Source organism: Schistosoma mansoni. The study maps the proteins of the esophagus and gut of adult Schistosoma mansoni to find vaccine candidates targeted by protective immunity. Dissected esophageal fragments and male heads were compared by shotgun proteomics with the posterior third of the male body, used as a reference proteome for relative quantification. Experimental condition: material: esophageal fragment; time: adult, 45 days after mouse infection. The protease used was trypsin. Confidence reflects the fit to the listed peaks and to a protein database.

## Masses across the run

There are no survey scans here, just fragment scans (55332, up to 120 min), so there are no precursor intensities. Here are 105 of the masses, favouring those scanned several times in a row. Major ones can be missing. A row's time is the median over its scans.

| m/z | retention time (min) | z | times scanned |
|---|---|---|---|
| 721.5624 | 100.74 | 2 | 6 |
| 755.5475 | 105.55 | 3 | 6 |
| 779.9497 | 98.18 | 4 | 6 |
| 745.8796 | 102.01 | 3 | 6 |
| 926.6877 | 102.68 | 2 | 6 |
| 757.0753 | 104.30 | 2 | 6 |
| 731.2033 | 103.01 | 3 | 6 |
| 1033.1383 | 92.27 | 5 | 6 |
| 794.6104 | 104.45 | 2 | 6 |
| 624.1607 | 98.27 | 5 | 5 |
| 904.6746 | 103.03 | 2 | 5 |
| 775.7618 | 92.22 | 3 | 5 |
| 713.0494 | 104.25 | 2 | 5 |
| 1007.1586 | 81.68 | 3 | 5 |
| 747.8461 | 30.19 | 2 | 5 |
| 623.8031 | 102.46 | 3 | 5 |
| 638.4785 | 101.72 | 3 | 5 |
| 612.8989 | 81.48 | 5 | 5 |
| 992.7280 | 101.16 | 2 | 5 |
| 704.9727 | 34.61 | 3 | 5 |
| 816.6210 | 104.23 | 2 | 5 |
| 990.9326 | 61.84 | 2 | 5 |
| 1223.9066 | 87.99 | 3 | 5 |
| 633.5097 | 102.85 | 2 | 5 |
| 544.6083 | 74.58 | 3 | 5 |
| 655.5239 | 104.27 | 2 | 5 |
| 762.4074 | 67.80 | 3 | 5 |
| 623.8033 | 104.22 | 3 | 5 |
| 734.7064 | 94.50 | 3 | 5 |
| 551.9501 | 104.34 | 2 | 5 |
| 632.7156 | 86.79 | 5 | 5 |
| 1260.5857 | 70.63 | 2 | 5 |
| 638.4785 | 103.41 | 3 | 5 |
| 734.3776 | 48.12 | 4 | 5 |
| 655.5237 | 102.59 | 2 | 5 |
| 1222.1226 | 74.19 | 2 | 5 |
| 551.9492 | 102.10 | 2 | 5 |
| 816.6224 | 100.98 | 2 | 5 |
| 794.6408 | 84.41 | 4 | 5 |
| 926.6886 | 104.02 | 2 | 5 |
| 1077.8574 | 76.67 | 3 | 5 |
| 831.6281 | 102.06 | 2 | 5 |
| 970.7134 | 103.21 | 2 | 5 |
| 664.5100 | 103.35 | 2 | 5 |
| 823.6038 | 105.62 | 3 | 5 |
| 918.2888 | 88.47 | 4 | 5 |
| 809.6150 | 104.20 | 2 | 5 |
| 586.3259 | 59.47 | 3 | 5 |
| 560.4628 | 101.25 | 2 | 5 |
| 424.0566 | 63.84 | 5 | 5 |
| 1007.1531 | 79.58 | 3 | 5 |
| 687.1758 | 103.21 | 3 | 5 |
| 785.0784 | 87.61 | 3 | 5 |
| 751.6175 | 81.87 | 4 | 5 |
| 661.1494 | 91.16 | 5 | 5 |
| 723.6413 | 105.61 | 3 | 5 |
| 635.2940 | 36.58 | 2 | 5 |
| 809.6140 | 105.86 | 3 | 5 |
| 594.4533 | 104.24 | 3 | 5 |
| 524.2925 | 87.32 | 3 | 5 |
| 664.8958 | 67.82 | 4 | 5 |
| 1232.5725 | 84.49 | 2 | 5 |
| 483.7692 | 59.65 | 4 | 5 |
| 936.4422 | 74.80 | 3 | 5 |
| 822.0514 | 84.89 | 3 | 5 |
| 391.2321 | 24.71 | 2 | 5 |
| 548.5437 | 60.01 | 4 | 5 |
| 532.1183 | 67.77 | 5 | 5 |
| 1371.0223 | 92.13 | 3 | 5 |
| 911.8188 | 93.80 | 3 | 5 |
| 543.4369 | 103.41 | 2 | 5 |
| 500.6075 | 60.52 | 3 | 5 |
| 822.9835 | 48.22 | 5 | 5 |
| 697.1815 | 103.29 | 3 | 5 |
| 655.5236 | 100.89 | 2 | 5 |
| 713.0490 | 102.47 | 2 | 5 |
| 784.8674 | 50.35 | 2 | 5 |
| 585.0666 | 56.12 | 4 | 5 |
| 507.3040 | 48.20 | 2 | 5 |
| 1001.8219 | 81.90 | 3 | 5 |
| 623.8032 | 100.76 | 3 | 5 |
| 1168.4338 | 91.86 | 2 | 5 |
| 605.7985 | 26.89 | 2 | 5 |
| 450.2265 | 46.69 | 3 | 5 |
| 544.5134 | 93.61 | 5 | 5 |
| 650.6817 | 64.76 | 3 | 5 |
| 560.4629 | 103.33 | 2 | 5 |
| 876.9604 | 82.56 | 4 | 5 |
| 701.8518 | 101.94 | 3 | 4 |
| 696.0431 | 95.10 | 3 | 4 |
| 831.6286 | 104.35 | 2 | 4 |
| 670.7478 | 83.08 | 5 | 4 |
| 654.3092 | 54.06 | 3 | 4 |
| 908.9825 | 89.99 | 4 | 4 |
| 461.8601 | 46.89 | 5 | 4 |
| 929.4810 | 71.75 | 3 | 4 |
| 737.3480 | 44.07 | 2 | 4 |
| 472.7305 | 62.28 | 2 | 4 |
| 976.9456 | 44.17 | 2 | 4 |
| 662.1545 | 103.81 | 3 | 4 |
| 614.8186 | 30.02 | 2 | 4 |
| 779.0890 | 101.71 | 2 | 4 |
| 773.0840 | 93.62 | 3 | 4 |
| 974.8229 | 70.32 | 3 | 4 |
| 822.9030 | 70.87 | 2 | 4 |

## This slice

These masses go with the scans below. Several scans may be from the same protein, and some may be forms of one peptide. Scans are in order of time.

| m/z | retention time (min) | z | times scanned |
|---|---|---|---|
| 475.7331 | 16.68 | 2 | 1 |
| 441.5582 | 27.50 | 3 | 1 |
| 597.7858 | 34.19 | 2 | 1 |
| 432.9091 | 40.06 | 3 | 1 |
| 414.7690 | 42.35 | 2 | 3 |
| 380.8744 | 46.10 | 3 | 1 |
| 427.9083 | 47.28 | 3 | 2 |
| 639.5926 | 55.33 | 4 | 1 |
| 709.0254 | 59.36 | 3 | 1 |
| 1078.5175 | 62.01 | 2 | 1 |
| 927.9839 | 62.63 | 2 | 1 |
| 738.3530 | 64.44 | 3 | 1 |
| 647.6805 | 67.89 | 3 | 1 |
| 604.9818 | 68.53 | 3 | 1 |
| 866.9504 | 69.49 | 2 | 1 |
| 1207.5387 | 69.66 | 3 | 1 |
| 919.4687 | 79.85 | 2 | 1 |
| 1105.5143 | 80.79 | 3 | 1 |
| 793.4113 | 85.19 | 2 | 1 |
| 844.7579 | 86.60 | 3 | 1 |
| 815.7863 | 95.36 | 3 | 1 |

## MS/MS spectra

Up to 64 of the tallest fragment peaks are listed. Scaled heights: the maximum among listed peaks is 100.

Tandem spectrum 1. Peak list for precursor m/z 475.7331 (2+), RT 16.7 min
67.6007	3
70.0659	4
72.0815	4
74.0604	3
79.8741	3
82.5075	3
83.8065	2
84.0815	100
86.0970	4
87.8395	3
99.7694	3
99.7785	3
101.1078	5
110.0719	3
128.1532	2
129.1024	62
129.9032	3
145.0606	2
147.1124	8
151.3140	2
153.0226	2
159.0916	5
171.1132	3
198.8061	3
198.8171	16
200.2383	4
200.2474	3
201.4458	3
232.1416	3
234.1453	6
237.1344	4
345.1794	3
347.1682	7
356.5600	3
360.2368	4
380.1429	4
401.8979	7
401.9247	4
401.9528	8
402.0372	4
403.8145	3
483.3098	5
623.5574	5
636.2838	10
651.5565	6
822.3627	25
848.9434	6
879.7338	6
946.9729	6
Top candidate: KWGTDESK [95%]
Fragment assignments:
84.0815: imm(K-NH3)
129.1024: y(1)-H2O
822.3627: y(7)
636.2838: y(6)
147.1124: y(1)
234.1453: y(2)
101.1078: a(1)
159.0916: imm(W)
74.0604: imm(T)
345.1794: y(3)-H2O

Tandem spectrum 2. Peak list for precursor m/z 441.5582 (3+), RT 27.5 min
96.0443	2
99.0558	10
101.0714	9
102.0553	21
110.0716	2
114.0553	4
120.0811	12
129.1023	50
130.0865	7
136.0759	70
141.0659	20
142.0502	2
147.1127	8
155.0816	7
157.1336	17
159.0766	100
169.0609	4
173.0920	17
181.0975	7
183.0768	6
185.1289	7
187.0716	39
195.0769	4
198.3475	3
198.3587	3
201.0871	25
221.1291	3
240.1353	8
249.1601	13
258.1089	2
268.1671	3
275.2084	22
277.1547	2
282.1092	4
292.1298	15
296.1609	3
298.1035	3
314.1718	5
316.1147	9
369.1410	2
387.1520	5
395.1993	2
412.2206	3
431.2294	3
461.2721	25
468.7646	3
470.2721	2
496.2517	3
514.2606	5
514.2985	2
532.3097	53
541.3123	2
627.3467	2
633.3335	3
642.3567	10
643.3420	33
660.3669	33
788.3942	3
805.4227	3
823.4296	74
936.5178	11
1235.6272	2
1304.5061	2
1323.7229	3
Top candidate: DAEALYQAGEKK [99%]
Fragment assignments:
159.0766: a(2)
823.4296: y(7)
136.0759: imm(Y)
532.3097: y(5)
129.1023: y(1)-H2O
187.0716: b(2)
660.3669: y(6)
643.3420: y(6)-NH3
201.0871: int AE
461.2721: y(4)
275.2084: y(2)
102.0553: imm(E)
157.1336: int AL-CO
173.0920: int AE-CO
292.1298: int YQ
249.1601: int LY-CO
936.5178: y(8)
642.3567: y(6)-H2O
316.1147: b(3)
101.0714: imm(Q)
147.1127: y(1)
130.0865: y(1)-NH3
185.1289: int AL
183.0768: int AE-H2O
387.1520: b(4)
314.1718: int EAL
169.0609: b(2)-H2O
805.4227: y(7)-H2O
298.1035: b(3)-H2O
412.2206: y(7)²⁺
468.7646: y(8)²⁺
296.1609: int EAL-H2O
369.1410: b(4)-H2O
277.1547: int LY
514.2985: y(5)-H2O
258.1089: int AGE
Another precursor seems to contribute: LREAAENNLQITEHK (4+, m/z 442.24): b(4) 470.2721, y(4) 514.2606, b(5) 541.3123, y(5) 627.3467

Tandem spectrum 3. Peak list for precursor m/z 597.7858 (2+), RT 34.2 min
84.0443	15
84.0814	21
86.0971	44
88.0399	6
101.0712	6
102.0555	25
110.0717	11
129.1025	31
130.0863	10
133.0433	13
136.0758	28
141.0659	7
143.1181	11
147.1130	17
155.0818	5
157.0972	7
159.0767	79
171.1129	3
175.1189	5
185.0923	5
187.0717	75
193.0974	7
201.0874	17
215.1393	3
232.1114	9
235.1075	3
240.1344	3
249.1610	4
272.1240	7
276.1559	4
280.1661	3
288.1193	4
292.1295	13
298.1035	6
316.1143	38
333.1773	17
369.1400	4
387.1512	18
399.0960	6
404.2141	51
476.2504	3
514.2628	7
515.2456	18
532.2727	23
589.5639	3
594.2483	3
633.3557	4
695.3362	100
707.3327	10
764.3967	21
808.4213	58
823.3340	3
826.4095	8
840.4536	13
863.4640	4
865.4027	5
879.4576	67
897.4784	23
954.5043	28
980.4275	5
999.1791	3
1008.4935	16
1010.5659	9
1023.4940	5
Compared with scan 2, this peptide measures about 128.10 Da lighter. The peaks in common include that scan's b(2), b(3), b(4) and y(1). Shifted by that mass: scan 2's y(4) to 333.1773 (y(3) here), y(5) to 404.2141 (y(4) here), y(6) to 532.2727 (y(5) here), y(7) to 695.3362 (y(6) here), y(8) to 808.4213 (y(7) here).
Top candidate: DAEALYQAGEK [99%]
Fragment assignments:
695.3362: y(6)
159.0767: a(2)
187.0717: b(2)
879.4576: y(8)
808.4213: y(7)
404.2141: y(4)
86.0971: imm(L/I)
316.1143: b(3)
129.1025: y(1)-H2O
136.0758: imm(Y)
102.0555: imm(E)
532.2727: y(5)
84.0814: imm(K-NH3)
515.2456: y(5)-NH3
387.1512: b(4)
333.1773: y(3)
147.1130: y(1)
201.0874: int AE
1008.4935: y(9)
84.0443: imm(E-H2O)
292.1295: int YQ
130.0863: y(1)-NH3
514.2628: y(5)-H2O
272.1240: int AEA
298.1035: b(3)-H2O
101.0712: imm(Q)
88.0399: a(1)
369.1400: b(4)-H2O
276.1559: y(2)
288.1193: a(3)
476.2504: int ALYQ

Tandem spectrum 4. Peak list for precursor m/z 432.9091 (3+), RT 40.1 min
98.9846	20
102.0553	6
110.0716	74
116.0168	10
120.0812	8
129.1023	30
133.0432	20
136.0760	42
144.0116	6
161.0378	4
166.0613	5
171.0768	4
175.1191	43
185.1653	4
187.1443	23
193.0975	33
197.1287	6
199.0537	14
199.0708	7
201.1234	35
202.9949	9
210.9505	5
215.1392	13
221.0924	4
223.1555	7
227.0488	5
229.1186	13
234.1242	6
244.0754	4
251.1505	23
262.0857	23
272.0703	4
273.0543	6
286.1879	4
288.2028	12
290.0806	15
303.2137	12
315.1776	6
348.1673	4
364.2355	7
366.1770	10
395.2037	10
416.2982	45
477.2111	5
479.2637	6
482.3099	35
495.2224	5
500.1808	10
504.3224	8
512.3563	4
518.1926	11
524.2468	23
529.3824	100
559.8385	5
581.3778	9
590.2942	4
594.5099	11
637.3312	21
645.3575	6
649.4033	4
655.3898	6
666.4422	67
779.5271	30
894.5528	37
Top candidate: C[Carbamidomethyl]EIDLHLIKR [99%]
Fragment assignments:
529.3824: y(4)
110.0716: imm(H)
666.4422: y(5)
416.2982: y(3)
175.1191: y(1)
894.5528: y(7)
201.1234: int ID-CO
779.5271: y(6)
262.0857: a(2)
251.1505: int LH
133.0432: a(1)
290.0806: b(2)
229.1186: int ID
303.2137: y(2)
518.1926: b(4)
500.1808: b(4)-H2O
366.1770: int DLH
504.3224: y(8)²⁺
223.1555: int LH-CO
364.2355: int LHL
102.0553: imm(E)
479.2637: int IDLH
559.8385: y(9)-H2O²⁺
286.1879: y(2)-NH3
512.3563: y(4)-NH3
272.0703: b(2)-H2O

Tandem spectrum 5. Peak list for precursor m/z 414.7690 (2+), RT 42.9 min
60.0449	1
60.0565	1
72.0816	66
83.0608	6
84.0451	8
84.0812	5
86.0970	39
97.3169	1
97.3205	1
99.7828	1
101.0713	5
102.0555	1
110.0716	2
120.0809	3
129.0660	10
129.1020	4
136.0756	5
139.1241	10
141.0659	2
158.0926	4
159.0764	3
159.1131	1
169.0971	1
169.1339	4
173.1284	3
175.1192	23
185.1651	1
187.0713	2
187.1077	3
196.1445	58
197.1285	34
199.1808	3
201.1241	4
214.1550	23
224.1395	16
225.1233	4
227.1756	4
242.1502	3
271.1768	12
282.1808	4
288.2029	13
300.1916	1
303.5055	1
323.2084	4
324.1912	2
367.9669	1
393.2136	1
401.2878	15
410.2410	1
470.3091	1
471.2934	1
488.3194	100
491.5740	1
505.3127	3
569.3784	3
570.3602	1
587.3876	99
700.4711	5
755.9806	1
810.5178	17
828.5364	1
Top candidate: QIVSILR [99%]
Fragment assignments:
488.3194: y(4)
587.3876: y(5)
72.0816: imm(V)
86.0970: imm(L/I)
214.1550: a(2)
175.1192: y(1)
224.1395: b(2)-H2O
401.2878: y(3)
288.2029: y(2)
271.1768: y(2)-NH3
84.0451: imm(Q-NH3)
700.4711: y(6)
101.0713: a(1)
158.0926: y(1)-NH3
323.2084: b(3)-H2O
227.1756: int IL
282.1808: int IVS-H2O
201.1241: int SI
225.1233: b(2)-NH3
187.1077: int VS
242.1502: b(2)
199.1808: int IL-CO
569.3784: y(5)-H2O
173.1284: int SI-CO
324.1912: b(3)-NH3
410.2410: b(4)-H2O
470.3091: y(4)-H2O
570.3602: y(5)-NH3
169.0971: int VS-H2O
828.5364: precursor
300.1916: int IVS
60.0449: imm(S)
159.1131: int VS-CO
471.2934: y(4)-NH3

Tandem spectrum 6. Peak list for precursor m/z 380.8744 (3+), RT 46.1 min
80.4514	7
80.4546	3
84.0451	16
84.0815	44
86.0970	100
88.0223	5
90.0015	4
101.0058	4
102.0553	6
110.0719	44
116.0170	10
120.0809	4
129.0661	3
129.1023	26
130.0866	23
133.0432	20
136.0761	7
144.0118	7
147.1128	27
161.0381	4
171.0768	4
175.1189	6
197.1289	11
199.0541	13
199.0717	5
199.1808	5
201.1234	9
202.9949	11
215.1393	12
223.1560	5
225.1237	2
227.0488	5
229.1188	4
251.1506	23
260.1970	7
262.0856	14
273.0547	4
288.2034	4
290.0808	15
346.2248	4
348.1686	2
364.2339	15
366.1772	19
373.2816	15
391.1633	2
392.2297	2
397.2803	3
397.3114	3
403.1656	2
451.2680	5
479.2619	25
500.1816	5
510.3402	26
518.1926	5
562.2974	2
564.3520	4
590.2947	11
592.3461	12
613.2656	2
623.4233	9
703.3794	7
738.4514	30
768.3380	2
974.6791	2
Compared with scan 4, this peptide measures about 156.10 Da lighter. Shared peaks include scan 4's b(2) and b(4). Shifted by that mass: that scan's y(2) to 147.1128 (y(1) here), y(3) to 260.1970 (y(2) here), y(4) to 373.2816 (y(3) here), y(5) to 510.3402 (y(4) here), y(6) to 623.4233 (y(5) here).
Top candidate: C[Carbamidomethyl]EIDLHLIK [99%]
Fragment assignments:
86.0970: imm(L/I)
110.0719: imm(H)
84.0815: imm(K-NH3)
738.4514: y(6)
147.1128: y(1)
129.1023: y(1)-H2O
510.3402: y(4)
479.2619: int IDLH
251.1506: int LH
130.0866: y(1)-NH3
133.0432: a(1)
366.1772: int DLH
84.0451: imm(E-H2O)
364.2339: int LHL
373.2816: y(3)
290.0808: b(2)
262.0856: a(2)
623.4233: y(5)
201.1234: int ID-CO
260.1970: y(2)
102.0553: imm(E)
500.1816: b(4)-H2O
223.1560: int LH-CO
518.1926: b(4)
229.1188: int ID
403.1656: b(3)
768.3380: b(6)
613.2656: b(5)-H2O

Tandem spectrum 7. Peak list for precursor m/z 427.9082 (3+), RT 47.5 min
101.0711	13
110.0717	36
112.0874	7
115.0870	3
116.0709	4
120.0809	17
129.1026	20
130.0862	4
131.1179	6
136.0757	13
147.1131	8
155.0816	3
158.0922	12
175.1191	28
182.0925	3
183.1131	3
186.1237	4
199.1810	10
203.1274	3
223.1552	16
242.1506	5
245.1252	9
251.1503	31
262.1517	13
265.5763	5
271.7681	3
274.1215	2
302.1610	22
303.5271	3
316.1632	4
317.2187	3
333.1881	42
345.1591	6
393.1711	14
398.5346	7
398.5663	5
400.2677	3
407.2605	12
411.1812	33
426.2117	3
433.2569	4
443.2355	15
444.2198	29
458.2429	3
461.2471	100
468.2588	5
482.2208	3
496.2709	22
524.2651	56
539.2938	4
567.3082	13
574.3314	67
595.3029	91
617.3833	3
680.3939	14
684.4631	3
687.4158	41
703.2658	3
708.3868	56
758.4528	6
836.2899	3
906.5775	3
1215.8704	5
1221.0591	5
Top candidate: HLC[Carbamidomethyl]IALLQASR [99%]
Fragment assignments:
461.2471: y(4)
595.3029: b(5)
574.3314: y(5)
524.2651: b(4)
708.3868: b(6)
333.1881: y(3)
687.4158: y(6)
110.0717: imm(H)
411.1812: b(3)
251.1503: b(2)
444.2198: y(4)-NH3
175.1191: y(1)
496.2709: a(4)
223.1552: a(2)
443.2355: y(4)-H2O
680.3939: a(6)
393.1711: b(3)-H2O
262.1517: y(2)
101.0711: imm(Q)
567.3082: a(5)
158.0922: y(1)-NH3
245.1252: y(2)-NH3
112.0874: imm(R-NH3)
345.1591: int C[Carbamidomethyl]IA
758.4528: y(7)
242.1506: int LQ
316.1632: y(3)-NH3
458.2429: int LC[Carbamidomethyl]IA
274.1215: int LC[Carbamidomethyl]

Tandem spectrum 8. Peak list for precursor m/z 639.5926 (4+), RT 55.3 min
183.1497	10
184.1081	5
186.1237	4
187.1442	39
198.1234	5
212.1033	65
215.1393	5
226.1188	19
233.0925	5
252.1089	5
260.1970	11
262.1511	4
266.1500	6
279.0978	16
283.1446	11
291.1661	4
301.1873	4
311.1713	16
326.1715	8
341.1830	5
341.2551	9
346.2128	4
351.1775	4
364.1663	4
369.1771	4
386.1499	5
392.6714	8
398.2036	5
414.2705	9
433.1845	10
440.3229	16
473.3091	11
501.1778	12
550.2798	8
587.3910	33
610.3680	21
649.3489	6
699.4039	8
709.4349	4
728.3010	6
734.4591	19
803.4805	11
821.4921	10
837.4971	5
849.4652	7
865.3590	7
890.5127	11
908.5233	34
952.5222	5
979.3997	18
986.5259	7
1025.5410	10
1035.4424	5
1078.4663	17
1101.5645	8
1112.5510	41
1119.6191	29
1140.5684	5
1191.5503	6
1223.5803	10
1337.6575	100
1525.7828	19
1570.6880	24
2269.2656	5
Top candidate: KLVVFFSSPNVPQC[Carbamidomethyl]DQVHNVLK [99%]
Fragment assignments:
1337.6575: y(11)
212.1033: int PN
1112.5510: y(9)
908.5233: b(8)
587.3910: b(5)
1119.6191: b(10)
610.3680: y(5)
226.1188: int PQ
734.4591: b(6)
440.3229: b(4)
311.1713: int PNV
501.1778: int PQC[Carbamidomethyl]D
890.5127: b(8)-H2O
260.1970: y(2)
803.4805: b(7)-H2O
473.3091: y(4)
821.4921: b(7)
1223.5803: y(10)-NH3
341.2551: b(3)
728.3010: int PQC[Carbamidomethyl]DQV
184.1081: int PN-CO
198.1234: int PQ-CO
952.5222: y(8)
252.1089: int HN
398.2036: int SPNV
386.1499: int PQC[Carbamidomethyl]
837.4971: y(7)
351.1775: int VHN
709.4349: y(6)
346.2128: int VVF

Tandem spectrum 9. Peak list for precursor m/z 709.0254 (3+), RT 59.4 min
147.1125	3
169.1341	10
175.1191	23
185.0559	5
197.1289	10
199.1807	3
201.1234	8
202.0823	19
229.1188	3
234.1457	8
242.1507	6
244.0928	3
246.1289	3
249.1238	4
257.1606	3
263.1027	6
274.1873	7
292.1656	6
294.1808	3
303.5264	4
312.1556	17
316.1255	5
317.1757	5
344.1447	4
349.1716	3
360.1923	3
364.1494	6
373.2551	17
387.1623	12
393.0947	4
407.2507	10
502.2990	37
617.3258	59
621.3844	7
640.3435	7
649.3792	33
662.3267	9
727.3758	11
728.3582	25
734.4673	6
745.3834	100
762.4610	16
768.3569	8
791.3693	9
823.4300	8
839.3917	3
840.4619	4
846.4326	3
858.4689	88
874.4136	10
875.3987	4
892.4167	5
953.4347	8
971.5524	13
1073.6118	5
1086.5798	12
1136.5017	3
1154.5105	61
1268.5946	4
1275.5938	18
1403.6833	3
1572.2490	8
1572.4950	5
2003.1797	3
Top candidate: SNNAKFETFDILQDEVVR [99%]
Fragment assignments:
745.3834: y(6)
858.4689: y(7)
1154.5105: b(10)
617.3258: y(5)
502.2990: y(4)
728.3582: y(6)-NH3
175.1191: y(1)
202.0823: b(2)
373.2551: y(3)
971.5524: y(8)
1086.5798: y(9)
387.1623: b(4)
727.3758: y(6)-H2O
874.4136: b(8)-H2O
662.3267: b(6)
791.3693: b(7)
201.1234: int DI-CO
274.1873: y(2)
263.1027: int FD
242.1507: int LQ
364.1494: int TFD
892.4167: b(8)
316.1255: b(3)
185.0559: b(2)-NH3
249.1238: b(5)-H2O²⁺
344.1447: int DEV
840.4619: y(7)-H2O
244.0928: int QD
1136.5017: b(10)-H2O
257.1606: y(2)-NH3
229.1188: int DI

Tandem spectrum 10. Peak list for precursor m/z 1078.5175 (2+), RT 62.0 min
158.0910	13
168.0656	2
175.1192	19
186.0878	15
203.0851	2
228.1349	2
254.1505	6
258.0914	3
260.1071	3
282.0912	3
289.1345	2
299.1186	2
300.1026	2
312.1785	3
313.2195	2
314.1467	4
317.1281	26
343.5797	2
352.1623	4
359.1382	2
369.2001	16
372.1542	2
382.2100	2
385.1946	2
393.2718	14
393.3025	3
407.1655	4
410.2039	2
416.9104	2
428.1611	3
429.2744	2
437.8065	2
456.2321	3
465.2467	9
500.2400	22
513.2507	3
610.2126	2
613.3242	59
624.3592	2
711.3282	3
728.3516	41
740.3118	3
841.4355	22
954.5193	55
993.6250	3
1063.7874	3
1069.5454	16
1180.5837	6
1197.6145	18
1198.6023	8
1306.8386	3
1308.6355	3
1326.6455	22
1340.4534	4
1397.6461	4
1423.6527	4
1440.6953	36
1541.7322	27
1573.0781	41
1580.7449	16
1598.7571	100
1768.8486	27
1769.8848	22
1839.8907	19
Top candidate: NAMAGLGTNEQDLIDIMGHR [99%]
Fragment assignments:
1598.7571: y(14)
613.3242: y(5)
954.5193: y(8)
728.3516: y(6)
1440.6953: y(12)
1541.7322: y(13)
317.1281: b(3)
1326.6455: y(11)
841.4355: y(7)
500.2400: y(4)
175.1192: y(1)
1839.8907: y(17)
1197.6145: y(10)
1069.5454: y(9)
369.2001: y(3)
1580.7449: y(14)-H2O
186.0878: b(2)
158.0910: a(2)
1180.5837: y(10)-NH3
1423.6527: y(12)-NH3
1308.6355: y(11)-H2O
312.1785: y(2)
428.1611: b(5)-NH3
260.1071: int MAG
711.3282: y(6)-NH3
300.1026: b(3)-NH3
299.1186: b(3)-H2O
203.0851: int AM
228.1349: int GLG
372.1542: int NEQ
289.1345: a(3)

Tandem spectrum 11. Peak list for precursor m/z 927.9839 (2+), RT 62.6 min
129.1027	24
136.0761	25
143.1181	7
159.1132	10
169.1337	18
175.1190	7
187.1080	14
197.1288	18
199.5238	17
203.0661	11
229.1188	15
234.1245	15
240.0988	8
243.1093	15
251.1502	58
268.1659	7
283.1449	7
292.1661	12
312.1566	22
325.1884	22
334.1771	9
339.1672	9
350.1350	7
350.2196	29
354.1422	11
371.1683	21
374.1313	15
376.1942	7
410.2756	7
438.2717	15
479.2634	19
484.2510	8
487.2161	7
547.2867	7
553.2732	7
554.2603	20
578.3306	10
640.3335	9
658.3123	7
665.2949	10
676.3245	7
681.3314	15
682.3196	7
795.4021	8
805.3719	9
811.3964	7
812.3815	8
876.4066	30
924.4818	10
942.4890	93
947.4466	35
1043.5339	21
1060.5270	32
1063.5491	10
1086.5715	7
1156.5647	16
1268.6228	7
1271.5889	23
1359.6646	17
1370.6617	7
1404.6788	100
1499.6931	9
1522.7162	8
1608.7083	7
Top candidate: QSINQQITPGIGISDGNI [60%]
Fragment assignments:
942.4890: y(10)
312.1566: b(3)-NH3
325.1884: int PGIG
1043.5339: y(11)
371.1683: int NQQ
554.2603: b(5)-NH3
229.1188: y(2)-NH3
681.3314: b(6)-H2O
438.2717: int PGIGI
374.1313: int SDGN
924.4818: y(10)-H2O
484.2510: int INQQ
795.4021: b(7)-NH3
268.1659: int PGI
553.2732: b(5)-H2O
487.2161: y(5)-H2O
658.3123: y(7)-NH3
682.3196: b(6)-NH3
Another precursor seems to contribute: LHVEVPVDPVYKPEDLFVNVDSNR (3+, m/z 927.48): y(1) 175.1190, b(2) 251.1502, b(3) 350.2196, y(3) 376.1942, b(4) 479.2634, b(5) 578.3306, y(9) 1063.5491, y(12) 1404.6788

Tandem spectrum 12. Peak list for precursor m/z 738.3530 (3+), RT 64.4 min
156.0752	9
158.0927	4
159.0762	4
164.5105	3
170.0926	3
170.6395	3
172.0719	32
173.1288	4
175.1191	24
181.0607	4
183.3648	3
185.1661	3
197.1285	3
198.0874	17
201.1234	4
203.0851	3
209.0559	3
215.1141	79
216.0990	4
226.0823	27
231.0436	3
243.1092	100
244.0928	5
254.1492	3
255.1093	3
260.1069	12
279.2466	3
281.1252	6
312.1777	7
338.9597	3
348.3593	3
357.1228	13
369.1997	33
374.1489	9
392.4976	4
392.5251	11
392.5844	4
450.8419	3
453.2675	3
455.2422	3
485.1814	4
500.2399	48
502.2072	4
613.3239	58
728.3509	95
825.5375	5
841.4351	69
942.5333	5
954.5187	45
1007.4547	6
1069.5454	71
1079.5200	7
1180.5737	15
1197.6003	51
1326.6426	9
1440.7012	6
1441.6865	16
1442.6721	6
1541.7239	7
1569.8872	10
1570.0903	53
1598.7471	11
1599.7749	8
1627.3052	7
Relative to scan 10, the neutral mass is about 57.02 Da heavier. The peaks in common include scan 10's y(7), y(8), y(9), y(10), y(11), y(12), y(13) and y(14). Shifted by that mass: that scan's b(2) to 243.1092, b(3) to 374.1489.
Top candidate: [Carbamidomethyl]-NAMAGLGTNEQDLIDIMGHR [80%]
Fragment assignments:
243.1092: b(2)
728.3509: y(6)
215.1141: a(2)
1069.5454: y(9)
841.4351: y(7)
613.3239: y(5)
1197.6003: y(10)
500.2399: y(4)
954.5187: y(8)
369.1997: y(3)
172.0719: b(1)
226.0823: b(2)-NH3
175.1191: y(1)
198.0874: int TN-H2O
1180.5737: y(10)-NH3
357.1228: b(3)-NH3
260.1069: int MAG
1598.7471: y(14)
374.1489: b(3)
1326.6426: y(11)
312.1777: y(2)
1541.7239: y(13)
1440.7012: y(12)
244.0928: int NE
158.0927: y(1)-NH3
502.2072: b(5)
159.0762: int GT
485.1814: b(5)-NH3
216.0990: int TN
203.0851: int AM

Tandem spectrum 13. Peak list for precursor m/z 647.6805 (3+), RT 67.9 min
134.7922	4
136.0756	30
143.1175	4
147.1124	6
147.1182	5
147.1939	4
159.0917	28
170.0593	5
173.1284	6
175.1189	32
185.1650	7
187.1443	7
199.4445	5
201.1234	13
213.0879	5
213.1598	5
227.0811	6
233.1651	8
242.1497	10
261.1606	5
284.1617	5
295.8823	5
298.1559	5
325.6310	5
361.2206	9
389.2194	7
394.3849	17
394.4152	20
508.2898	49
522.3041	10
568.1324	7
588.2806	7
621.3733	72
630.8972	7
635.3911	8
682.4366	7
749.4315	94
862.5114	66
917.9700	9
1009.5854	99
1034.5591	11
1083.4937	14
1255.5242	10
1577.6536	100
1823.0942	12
Top candidate: KWGTDESKFIQIFVSR [98%]
Fragment assignments:
1009.5854: y(8)
749.4315: y(6)
621.3733: y(5)
862.5114: y(7)
508.2898: y(4)
175.1189: y(1)
159.0917: imm(W)
242.1497: int IQ
361.2206: y(3)
233.1651: int FI-CO
389.2194: int FIQ
588.2806: b(5)
298.1559: b(2)-NH3
261.1606: int FI

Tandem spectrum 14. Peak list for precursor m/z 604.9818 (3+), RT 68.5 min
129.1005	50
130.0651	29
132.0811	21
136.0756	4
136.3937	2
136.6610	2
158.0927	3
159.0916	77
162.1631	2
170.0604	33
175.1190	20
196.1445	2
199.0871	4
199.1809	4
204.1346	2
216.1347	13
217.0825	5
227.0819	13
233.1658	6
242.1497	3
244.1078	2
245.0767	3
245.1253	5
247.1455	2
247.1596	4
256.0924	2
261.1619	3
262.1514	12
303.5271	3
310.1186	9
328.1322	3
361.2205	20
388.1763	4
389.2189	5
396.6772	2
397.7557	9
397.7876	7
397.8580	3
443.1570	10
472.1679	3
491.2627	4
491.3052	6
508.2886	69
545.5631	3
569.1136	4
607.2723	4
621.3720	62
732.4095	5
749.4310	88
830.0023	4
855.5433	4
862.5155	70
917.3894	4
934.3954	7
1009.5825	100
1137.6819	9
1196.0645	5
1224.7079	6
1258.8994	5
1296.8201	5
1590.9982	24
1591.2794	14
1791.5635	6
Relative to scan 13, this peptide measures about 128.10 Da lighter. The peaks in common include that scan's y(1), y(3), y(4), y(5), y(6), y(7) and y(8).
Top candidate: WGTDESKFIQIFVSR [99%]
Fragment assignments:
1009.5825: y(8)
749.4310: y(6)
159.0916: imm(W)
862.5155: y(7)
508.2886: y(4)
621.3720: y(5)
175.1190: y(1)
361.2205: y(3)
216.1347: int SK
262.1514: y(2)
1137.6819: y(9)
934.3954: b(8)-NH3
1224.7079: y(10)
233.1658: int FI-CO
732.4095: y(6)-NH3
217.0825: int TD
245.1253: y(2)-NH3
389.2189: int FIQ
491.2627: y(4)-NH3
261.1619: int FI
158.0927: y(1)-NH3
242.1497: int IQ
245.0767: int DE
244.1078: b(2)
247.1455: int FV

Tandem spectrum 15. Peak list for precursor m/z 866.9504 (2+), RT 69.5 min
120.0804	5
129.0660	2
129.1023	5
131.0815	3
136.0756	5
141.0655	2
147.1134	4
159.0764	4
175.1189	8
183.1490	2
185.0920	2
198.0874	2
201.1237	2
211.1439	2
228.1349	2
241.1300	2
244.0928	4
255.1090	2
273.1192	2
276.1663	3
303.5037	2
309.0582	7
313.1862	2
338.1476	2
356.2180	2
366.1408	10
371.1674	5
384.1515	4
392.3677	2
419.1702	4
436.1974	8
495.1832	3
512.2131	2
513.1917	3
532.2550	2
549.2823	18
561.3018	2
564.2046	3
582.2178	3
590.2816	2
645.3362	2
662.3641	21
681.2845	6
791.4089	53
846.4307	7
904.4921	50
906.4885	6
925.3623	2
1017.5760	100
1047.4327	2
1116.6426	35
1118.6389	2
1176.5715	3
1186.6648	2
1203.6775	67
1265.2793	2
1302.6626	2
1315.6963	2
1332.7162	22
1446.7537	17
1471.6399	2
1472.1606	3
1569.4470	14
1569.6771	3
Top candidate: GAGTNESVLIEILC[Carbamidomethyl]TR [99%]
Fragment assignments:
1017.5760: y(8)
1203.6775: y(10)
791.4089: y(6)
904.4921: y(7)
1116.6426: y(9)
1332.7162: y(11)
662.3641: y(5)
549.2823: y(4)
1446.7537: y(12)
175.1189: y(1)
436.1974: y(3)
244.0928: int NE
384.1515: b(5)-NH3
159.0764: int GT
419.1702: y(3)-NH3
131.0815: int GT-CO
513.1917: b(6)-NH3
276.1663: y(2)
141.0655: int GT-H2O
512.2131: b(6)-H2O
129.0660: b(2)
255.1090: int GTN-H2O
356.2180: int LIE
1315.6963: y(11)-NH3
645.3362: y(5)-NH3
273.1192: int GTN
532.2550: y(4)-NH3

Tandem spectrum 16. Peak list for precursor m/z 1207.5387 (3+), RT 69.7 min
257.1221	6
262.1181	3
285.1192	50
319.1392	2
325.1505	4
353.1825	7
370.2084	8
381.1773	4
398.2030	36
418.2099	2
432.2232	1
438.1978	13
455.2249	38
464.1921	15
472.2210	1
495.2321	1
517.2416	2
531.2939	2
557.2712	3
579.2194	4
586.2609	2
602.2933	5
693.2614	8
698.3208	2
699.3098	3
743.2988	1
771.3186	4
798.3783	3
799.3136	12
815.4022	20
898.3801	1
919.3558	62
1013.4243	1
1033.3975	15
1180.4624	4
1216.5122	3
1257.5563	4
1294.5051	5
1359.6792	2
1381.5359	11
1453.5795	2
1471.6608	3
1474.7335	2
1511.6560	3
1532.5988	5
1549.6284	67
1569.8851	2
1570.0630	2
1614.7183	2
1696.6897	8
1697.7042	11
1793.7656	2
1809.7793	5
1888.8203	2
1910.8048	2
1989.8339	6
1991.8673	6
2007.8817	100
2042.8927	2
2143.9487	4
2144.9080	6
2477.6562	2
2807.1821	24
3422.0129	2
Top candidate: [Acetyl]-AGNLGFNVGSC[Carbamidomethyl]GSNVHPTLFPASNFNPENDC[Carbamidomethyl]ER [99%]
Fragment assignments:
2007.8817: y(17)
1549.6284: y(13)
919.3558: y(7)
285.1192: b(3)
455.2249: b(5)
398.2030: b(4)
815.4022: b(8)
464.1921: y(3)
1033.3975: y(8)
438.1978: b(5)-NH3
1697.7042: y(14) iso1
1381.5359: y(11)
693.2614: y(5)
370.2084: a(4)
1696.6897: y(14)
257.1221: a(3)
1532.5988: y(13)-NH3
602.2933: b(6)
1294.5051: y(10)
1809.7793: y(15)
381.1773: b(4)-NH3
579.2194: y(4)
1180.4624: y(9)
262.1181: int FN
699.3098: b(7)-NH3
798.3783: b(8)-NH3
319.1392: int GFN
418.2099: int GFNV
1910.8048: y(16)
517.2416: int PASNF
698.3208: b(7)-H2O
432.2232: int NLGF

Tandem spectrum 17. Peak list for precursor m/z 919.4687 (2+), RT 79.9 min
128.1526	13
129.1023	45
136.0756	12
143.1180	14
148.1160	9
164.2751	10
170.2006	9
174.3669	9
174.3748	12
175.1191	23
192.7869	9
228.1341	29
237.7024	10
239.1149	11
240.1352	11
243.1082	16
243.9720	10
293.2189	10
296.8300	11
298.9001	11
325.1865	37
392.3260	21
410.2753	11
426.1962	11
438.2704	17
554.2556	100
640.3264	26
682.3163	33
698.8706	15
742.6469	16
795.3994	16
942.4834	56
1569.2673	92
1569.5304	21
Top candidate: [Gln->pyro-Glu]-QSINQQITPGIGISDGNI [90%]
Fragment assignments:
554.2556: b(5)
942.4834: y(10)
325.1865: int PGIG
682.3163: b(6)
228.1341: y(2)-H2O
438.2704: int PGIGI
795.3994: b(7)
426.1962: b(4)

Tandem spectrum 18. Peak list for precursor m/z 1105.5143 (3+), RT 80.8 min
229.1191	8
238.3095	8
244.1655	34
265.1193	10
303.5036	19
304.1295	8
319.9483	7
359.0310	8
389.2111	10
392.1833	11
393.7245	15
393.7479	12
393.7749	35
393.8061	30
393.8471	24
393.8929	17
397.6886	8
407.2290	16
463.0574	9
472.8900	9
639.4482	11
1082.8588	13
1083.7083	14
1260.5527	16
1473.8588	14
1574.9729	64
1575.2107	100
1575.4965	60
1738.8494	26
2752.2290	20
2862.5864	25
Top candidate: LDYTGIFDEDTGIHPGVQMWELDQFYPK [60%]
Fragment assignments:
244.1655: y(2)
407.2290: y(3)
392.1833: b(3)
229.1191: b(2)

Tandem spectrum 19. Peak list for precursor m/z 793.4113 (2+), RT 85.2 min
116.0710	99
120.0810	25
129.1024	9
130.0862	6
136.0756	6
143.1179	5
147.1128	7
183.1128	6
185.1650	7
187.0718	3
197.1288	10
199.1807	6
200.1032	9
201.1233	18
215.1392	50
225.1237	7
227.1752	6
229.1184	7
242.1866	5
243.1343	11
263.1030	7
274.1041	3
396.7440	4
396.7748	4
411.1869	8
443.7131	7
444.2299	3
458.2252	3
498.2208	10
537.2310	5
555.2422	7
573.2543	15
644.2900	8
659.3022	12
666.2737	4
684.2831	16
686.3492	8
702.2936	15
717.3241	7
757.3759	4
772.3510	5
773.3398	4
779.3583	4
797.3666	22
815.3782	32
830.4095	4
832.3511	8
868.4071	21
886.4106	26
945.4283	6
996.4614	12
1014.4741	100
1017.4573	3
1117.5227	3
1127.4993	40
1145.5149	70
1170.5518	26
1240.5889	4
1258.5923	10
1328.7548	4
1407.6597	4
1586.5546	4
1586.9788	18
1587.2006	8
Top candidate: ELADSGELAQMLIVP [99%]
Fragment assignments:
1014.4741: b(10)
116.0710: y(1)
1145.5149: b(11)
215.1392: y(2)
1127.4993: b(11)-H2O
815.3782: b(8)
886.4106: b(9)
797.3666: b(8)-H2O
868.4071: b(9)-H2O
684.2831: b(7)-H2O
573.2543: b(6)
702.2936: b(7)
996.4614: b(10)-H2O
243.1343: b(2)
197.1288: y(2)-H2O
1258.5923: b(12)
498.2208: b(5)-H2O
200.1032: int AQ
411.1869: b(4)-H2O
555.2422: b(6)-H2O
225.1237: b(2)-H2O
227.1752: int LI
199.1807: int LI-CO
1240.5889: b(12)-H2O
1117.5227: a(11)
274.1041: int ADS
444.2299: int LAQM
187.0718: int AD

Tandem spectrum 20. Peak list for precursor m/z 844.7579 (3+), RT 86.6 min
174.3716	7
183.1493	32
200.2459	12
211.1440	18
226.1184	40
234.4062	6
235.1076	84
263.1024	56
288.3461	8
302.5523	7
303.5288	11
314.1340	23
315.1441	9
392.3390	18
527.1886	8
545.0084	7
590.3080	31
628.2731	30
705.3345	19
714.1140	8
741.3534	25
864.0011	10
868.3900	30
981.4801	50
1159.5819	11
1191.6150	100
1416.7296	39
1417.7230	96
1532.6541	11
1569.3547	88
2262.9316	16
Top candidate: DFIPTDWQLPQPILYDVQMGR [90%]
Fragment assignments:
1191.6150: y(10)
235.1076: a(2)
263.1024: b(2)
981.4801: y(8)
226.1184: int PQ
1416.7296: y(12)
183.1493: int IP-CO
590.3080: y(5)
868.3900: y(7)
628.2731: int PTDWQ
741.3534: int PTDWQL
314.1340: int PTD
705.3345: y(6)
211.1440: int IP
315.1441: int WQ

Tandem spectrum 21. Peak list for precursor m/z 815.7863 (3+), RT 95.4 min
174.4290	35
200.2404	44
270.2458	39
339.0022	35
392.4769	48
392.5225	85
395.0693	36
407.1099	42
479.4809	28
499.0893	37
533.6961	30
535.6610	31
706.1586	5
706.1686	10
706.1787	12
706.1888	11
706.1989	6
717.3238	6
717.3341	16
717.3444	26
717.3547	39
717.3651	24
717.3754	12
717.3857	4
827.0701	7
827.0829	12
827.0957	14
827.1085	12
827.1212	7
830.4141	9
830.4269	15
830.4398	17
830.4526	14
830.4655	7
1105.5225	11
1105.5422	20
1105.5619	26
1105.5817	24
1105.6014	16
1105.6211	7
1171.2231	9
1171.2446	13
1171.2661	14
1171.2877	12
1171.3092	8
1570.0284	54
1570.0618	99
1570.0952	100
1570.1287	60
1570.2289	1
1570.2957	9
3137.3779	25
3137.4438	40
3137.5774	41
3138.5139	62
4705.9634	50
Top candidate: QLEIISVPTVLFFQLGEEINR [60%]
Fragment assignments:
717.3547: y(6)
1105.5619: y(9)
830.4398: y(7)

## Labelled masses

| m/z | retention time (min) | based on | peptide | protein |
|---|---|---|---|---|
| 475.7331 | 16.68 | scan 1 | KWGTDESK | Annexin (G4VI62) |
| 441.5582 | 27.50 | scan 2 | DAEALYQAGEKK | Annexin (G4VI62) |
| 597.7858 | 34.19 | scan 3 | DAEALYQAGEK | Annexin (G4VI62) |
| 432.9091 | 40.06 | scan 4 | C[Carbamidomethyl]EIDLHLIKR | Annexin (G4VI62) |
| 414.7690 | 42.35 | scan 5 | QIVSILR | Putative glutaredoxin, grx (G4V9X6) |
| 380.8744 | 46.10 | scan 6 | C[Carbamidomethyl]EIDLHLIK | Annexin (G4VI62) |
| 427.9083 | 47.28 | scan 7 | HLC[Carbamidomethyl]IALLQASR | Annexin (G4VI62) |
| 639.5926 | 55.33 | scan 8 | KLVVFFSSPNVPQC[Carbamidomethyl]DQVHNVLK | Putative glutaredoxin, grx (G4V9X6) |
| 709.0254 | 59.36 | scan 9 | SNNAKFETFDILQDEVVR | Putative glutaredoxin, grx (G4V9X6) |
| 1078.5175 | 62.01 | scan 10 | NAMAGLGTNEQDLIDIMGHR | Annexin (G4VI62) |
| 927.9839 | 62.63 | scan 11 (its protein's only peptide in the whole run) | QSINQQITPGIGISDGNI (uncertain) | c-Myc-binding protein (A0A3Q0KDW1), if the peptide is right (rests on one peptide) |
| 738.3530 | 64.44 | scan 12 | [Carbamidomethyl]-NAMAGLGTNEQDLIDIMGHR (uncertain) | Annexin (G4VI62), if the peptide is right |
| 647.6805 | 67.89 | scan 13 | KWGTDESKFIQIFVSR | Annexin (G4VI62) |
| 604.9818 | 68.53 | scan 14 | WGTDESKFIQIFVSR | Annexin (G4VI62) |
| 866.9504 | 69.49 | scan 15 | GAGTNESVLIEILC[Carbamidomethyl]TR | Annexin (G4VI62) |
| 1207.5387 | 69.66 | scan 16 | [Acetyl]-AGNLGFNVGSC[Carbamidomethyl]GSNVHPTLFPASNFNPENDC[Carbamidomethyl]ER | Annexin (G4VI62) |
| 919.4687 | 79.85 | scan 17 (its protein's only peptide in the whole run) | [Gln->pyro-Glu]-QSINQQITPGIGISDGNI | c-Myc-binding protein (A0A3Q0KDW1) (rests on one peptide) |
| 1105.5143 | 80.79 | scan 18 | LDYTGIFDEDTGIHPGVQMWELDQFYPK (uncertain) | Putative flightless-I (A0A3Q0KS46), if the peptide is right |
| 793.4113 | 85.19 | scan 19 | ELADSGELAQMLIVP | Putative glutaredoxin, grx (G4V9X6) |
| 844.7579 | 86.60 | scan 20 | DFIPTDWQLPQPILYDVQMGR | Putative flightless-I (A0A3Q0KS46) |
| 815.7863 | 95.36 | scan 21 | QLEIISVPTVLFFQLGEEINR (uncertain) | Putative glutaredoxin, grx (G4V9X6), if the peptide is right |

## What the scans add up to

- Scans 1, 2, 3, 4, 6, 7, 10, 13, 14, 15 and 16: 11 peptides of Annexin (G4VI62). These scans cover residues 2-34, 37-56, 113-128, 162-172, 186-212 and 288-297 of its 331 residues. Scan 12 may belong here too.
- Scans 5, 8, 9 and 19: 4 peptides of Putative glutaredoxin, grx (G4V9X6). These scans cover residues 21-42, 148-172 and 202-216 of its 216 residues. Scan 21 may belong here too.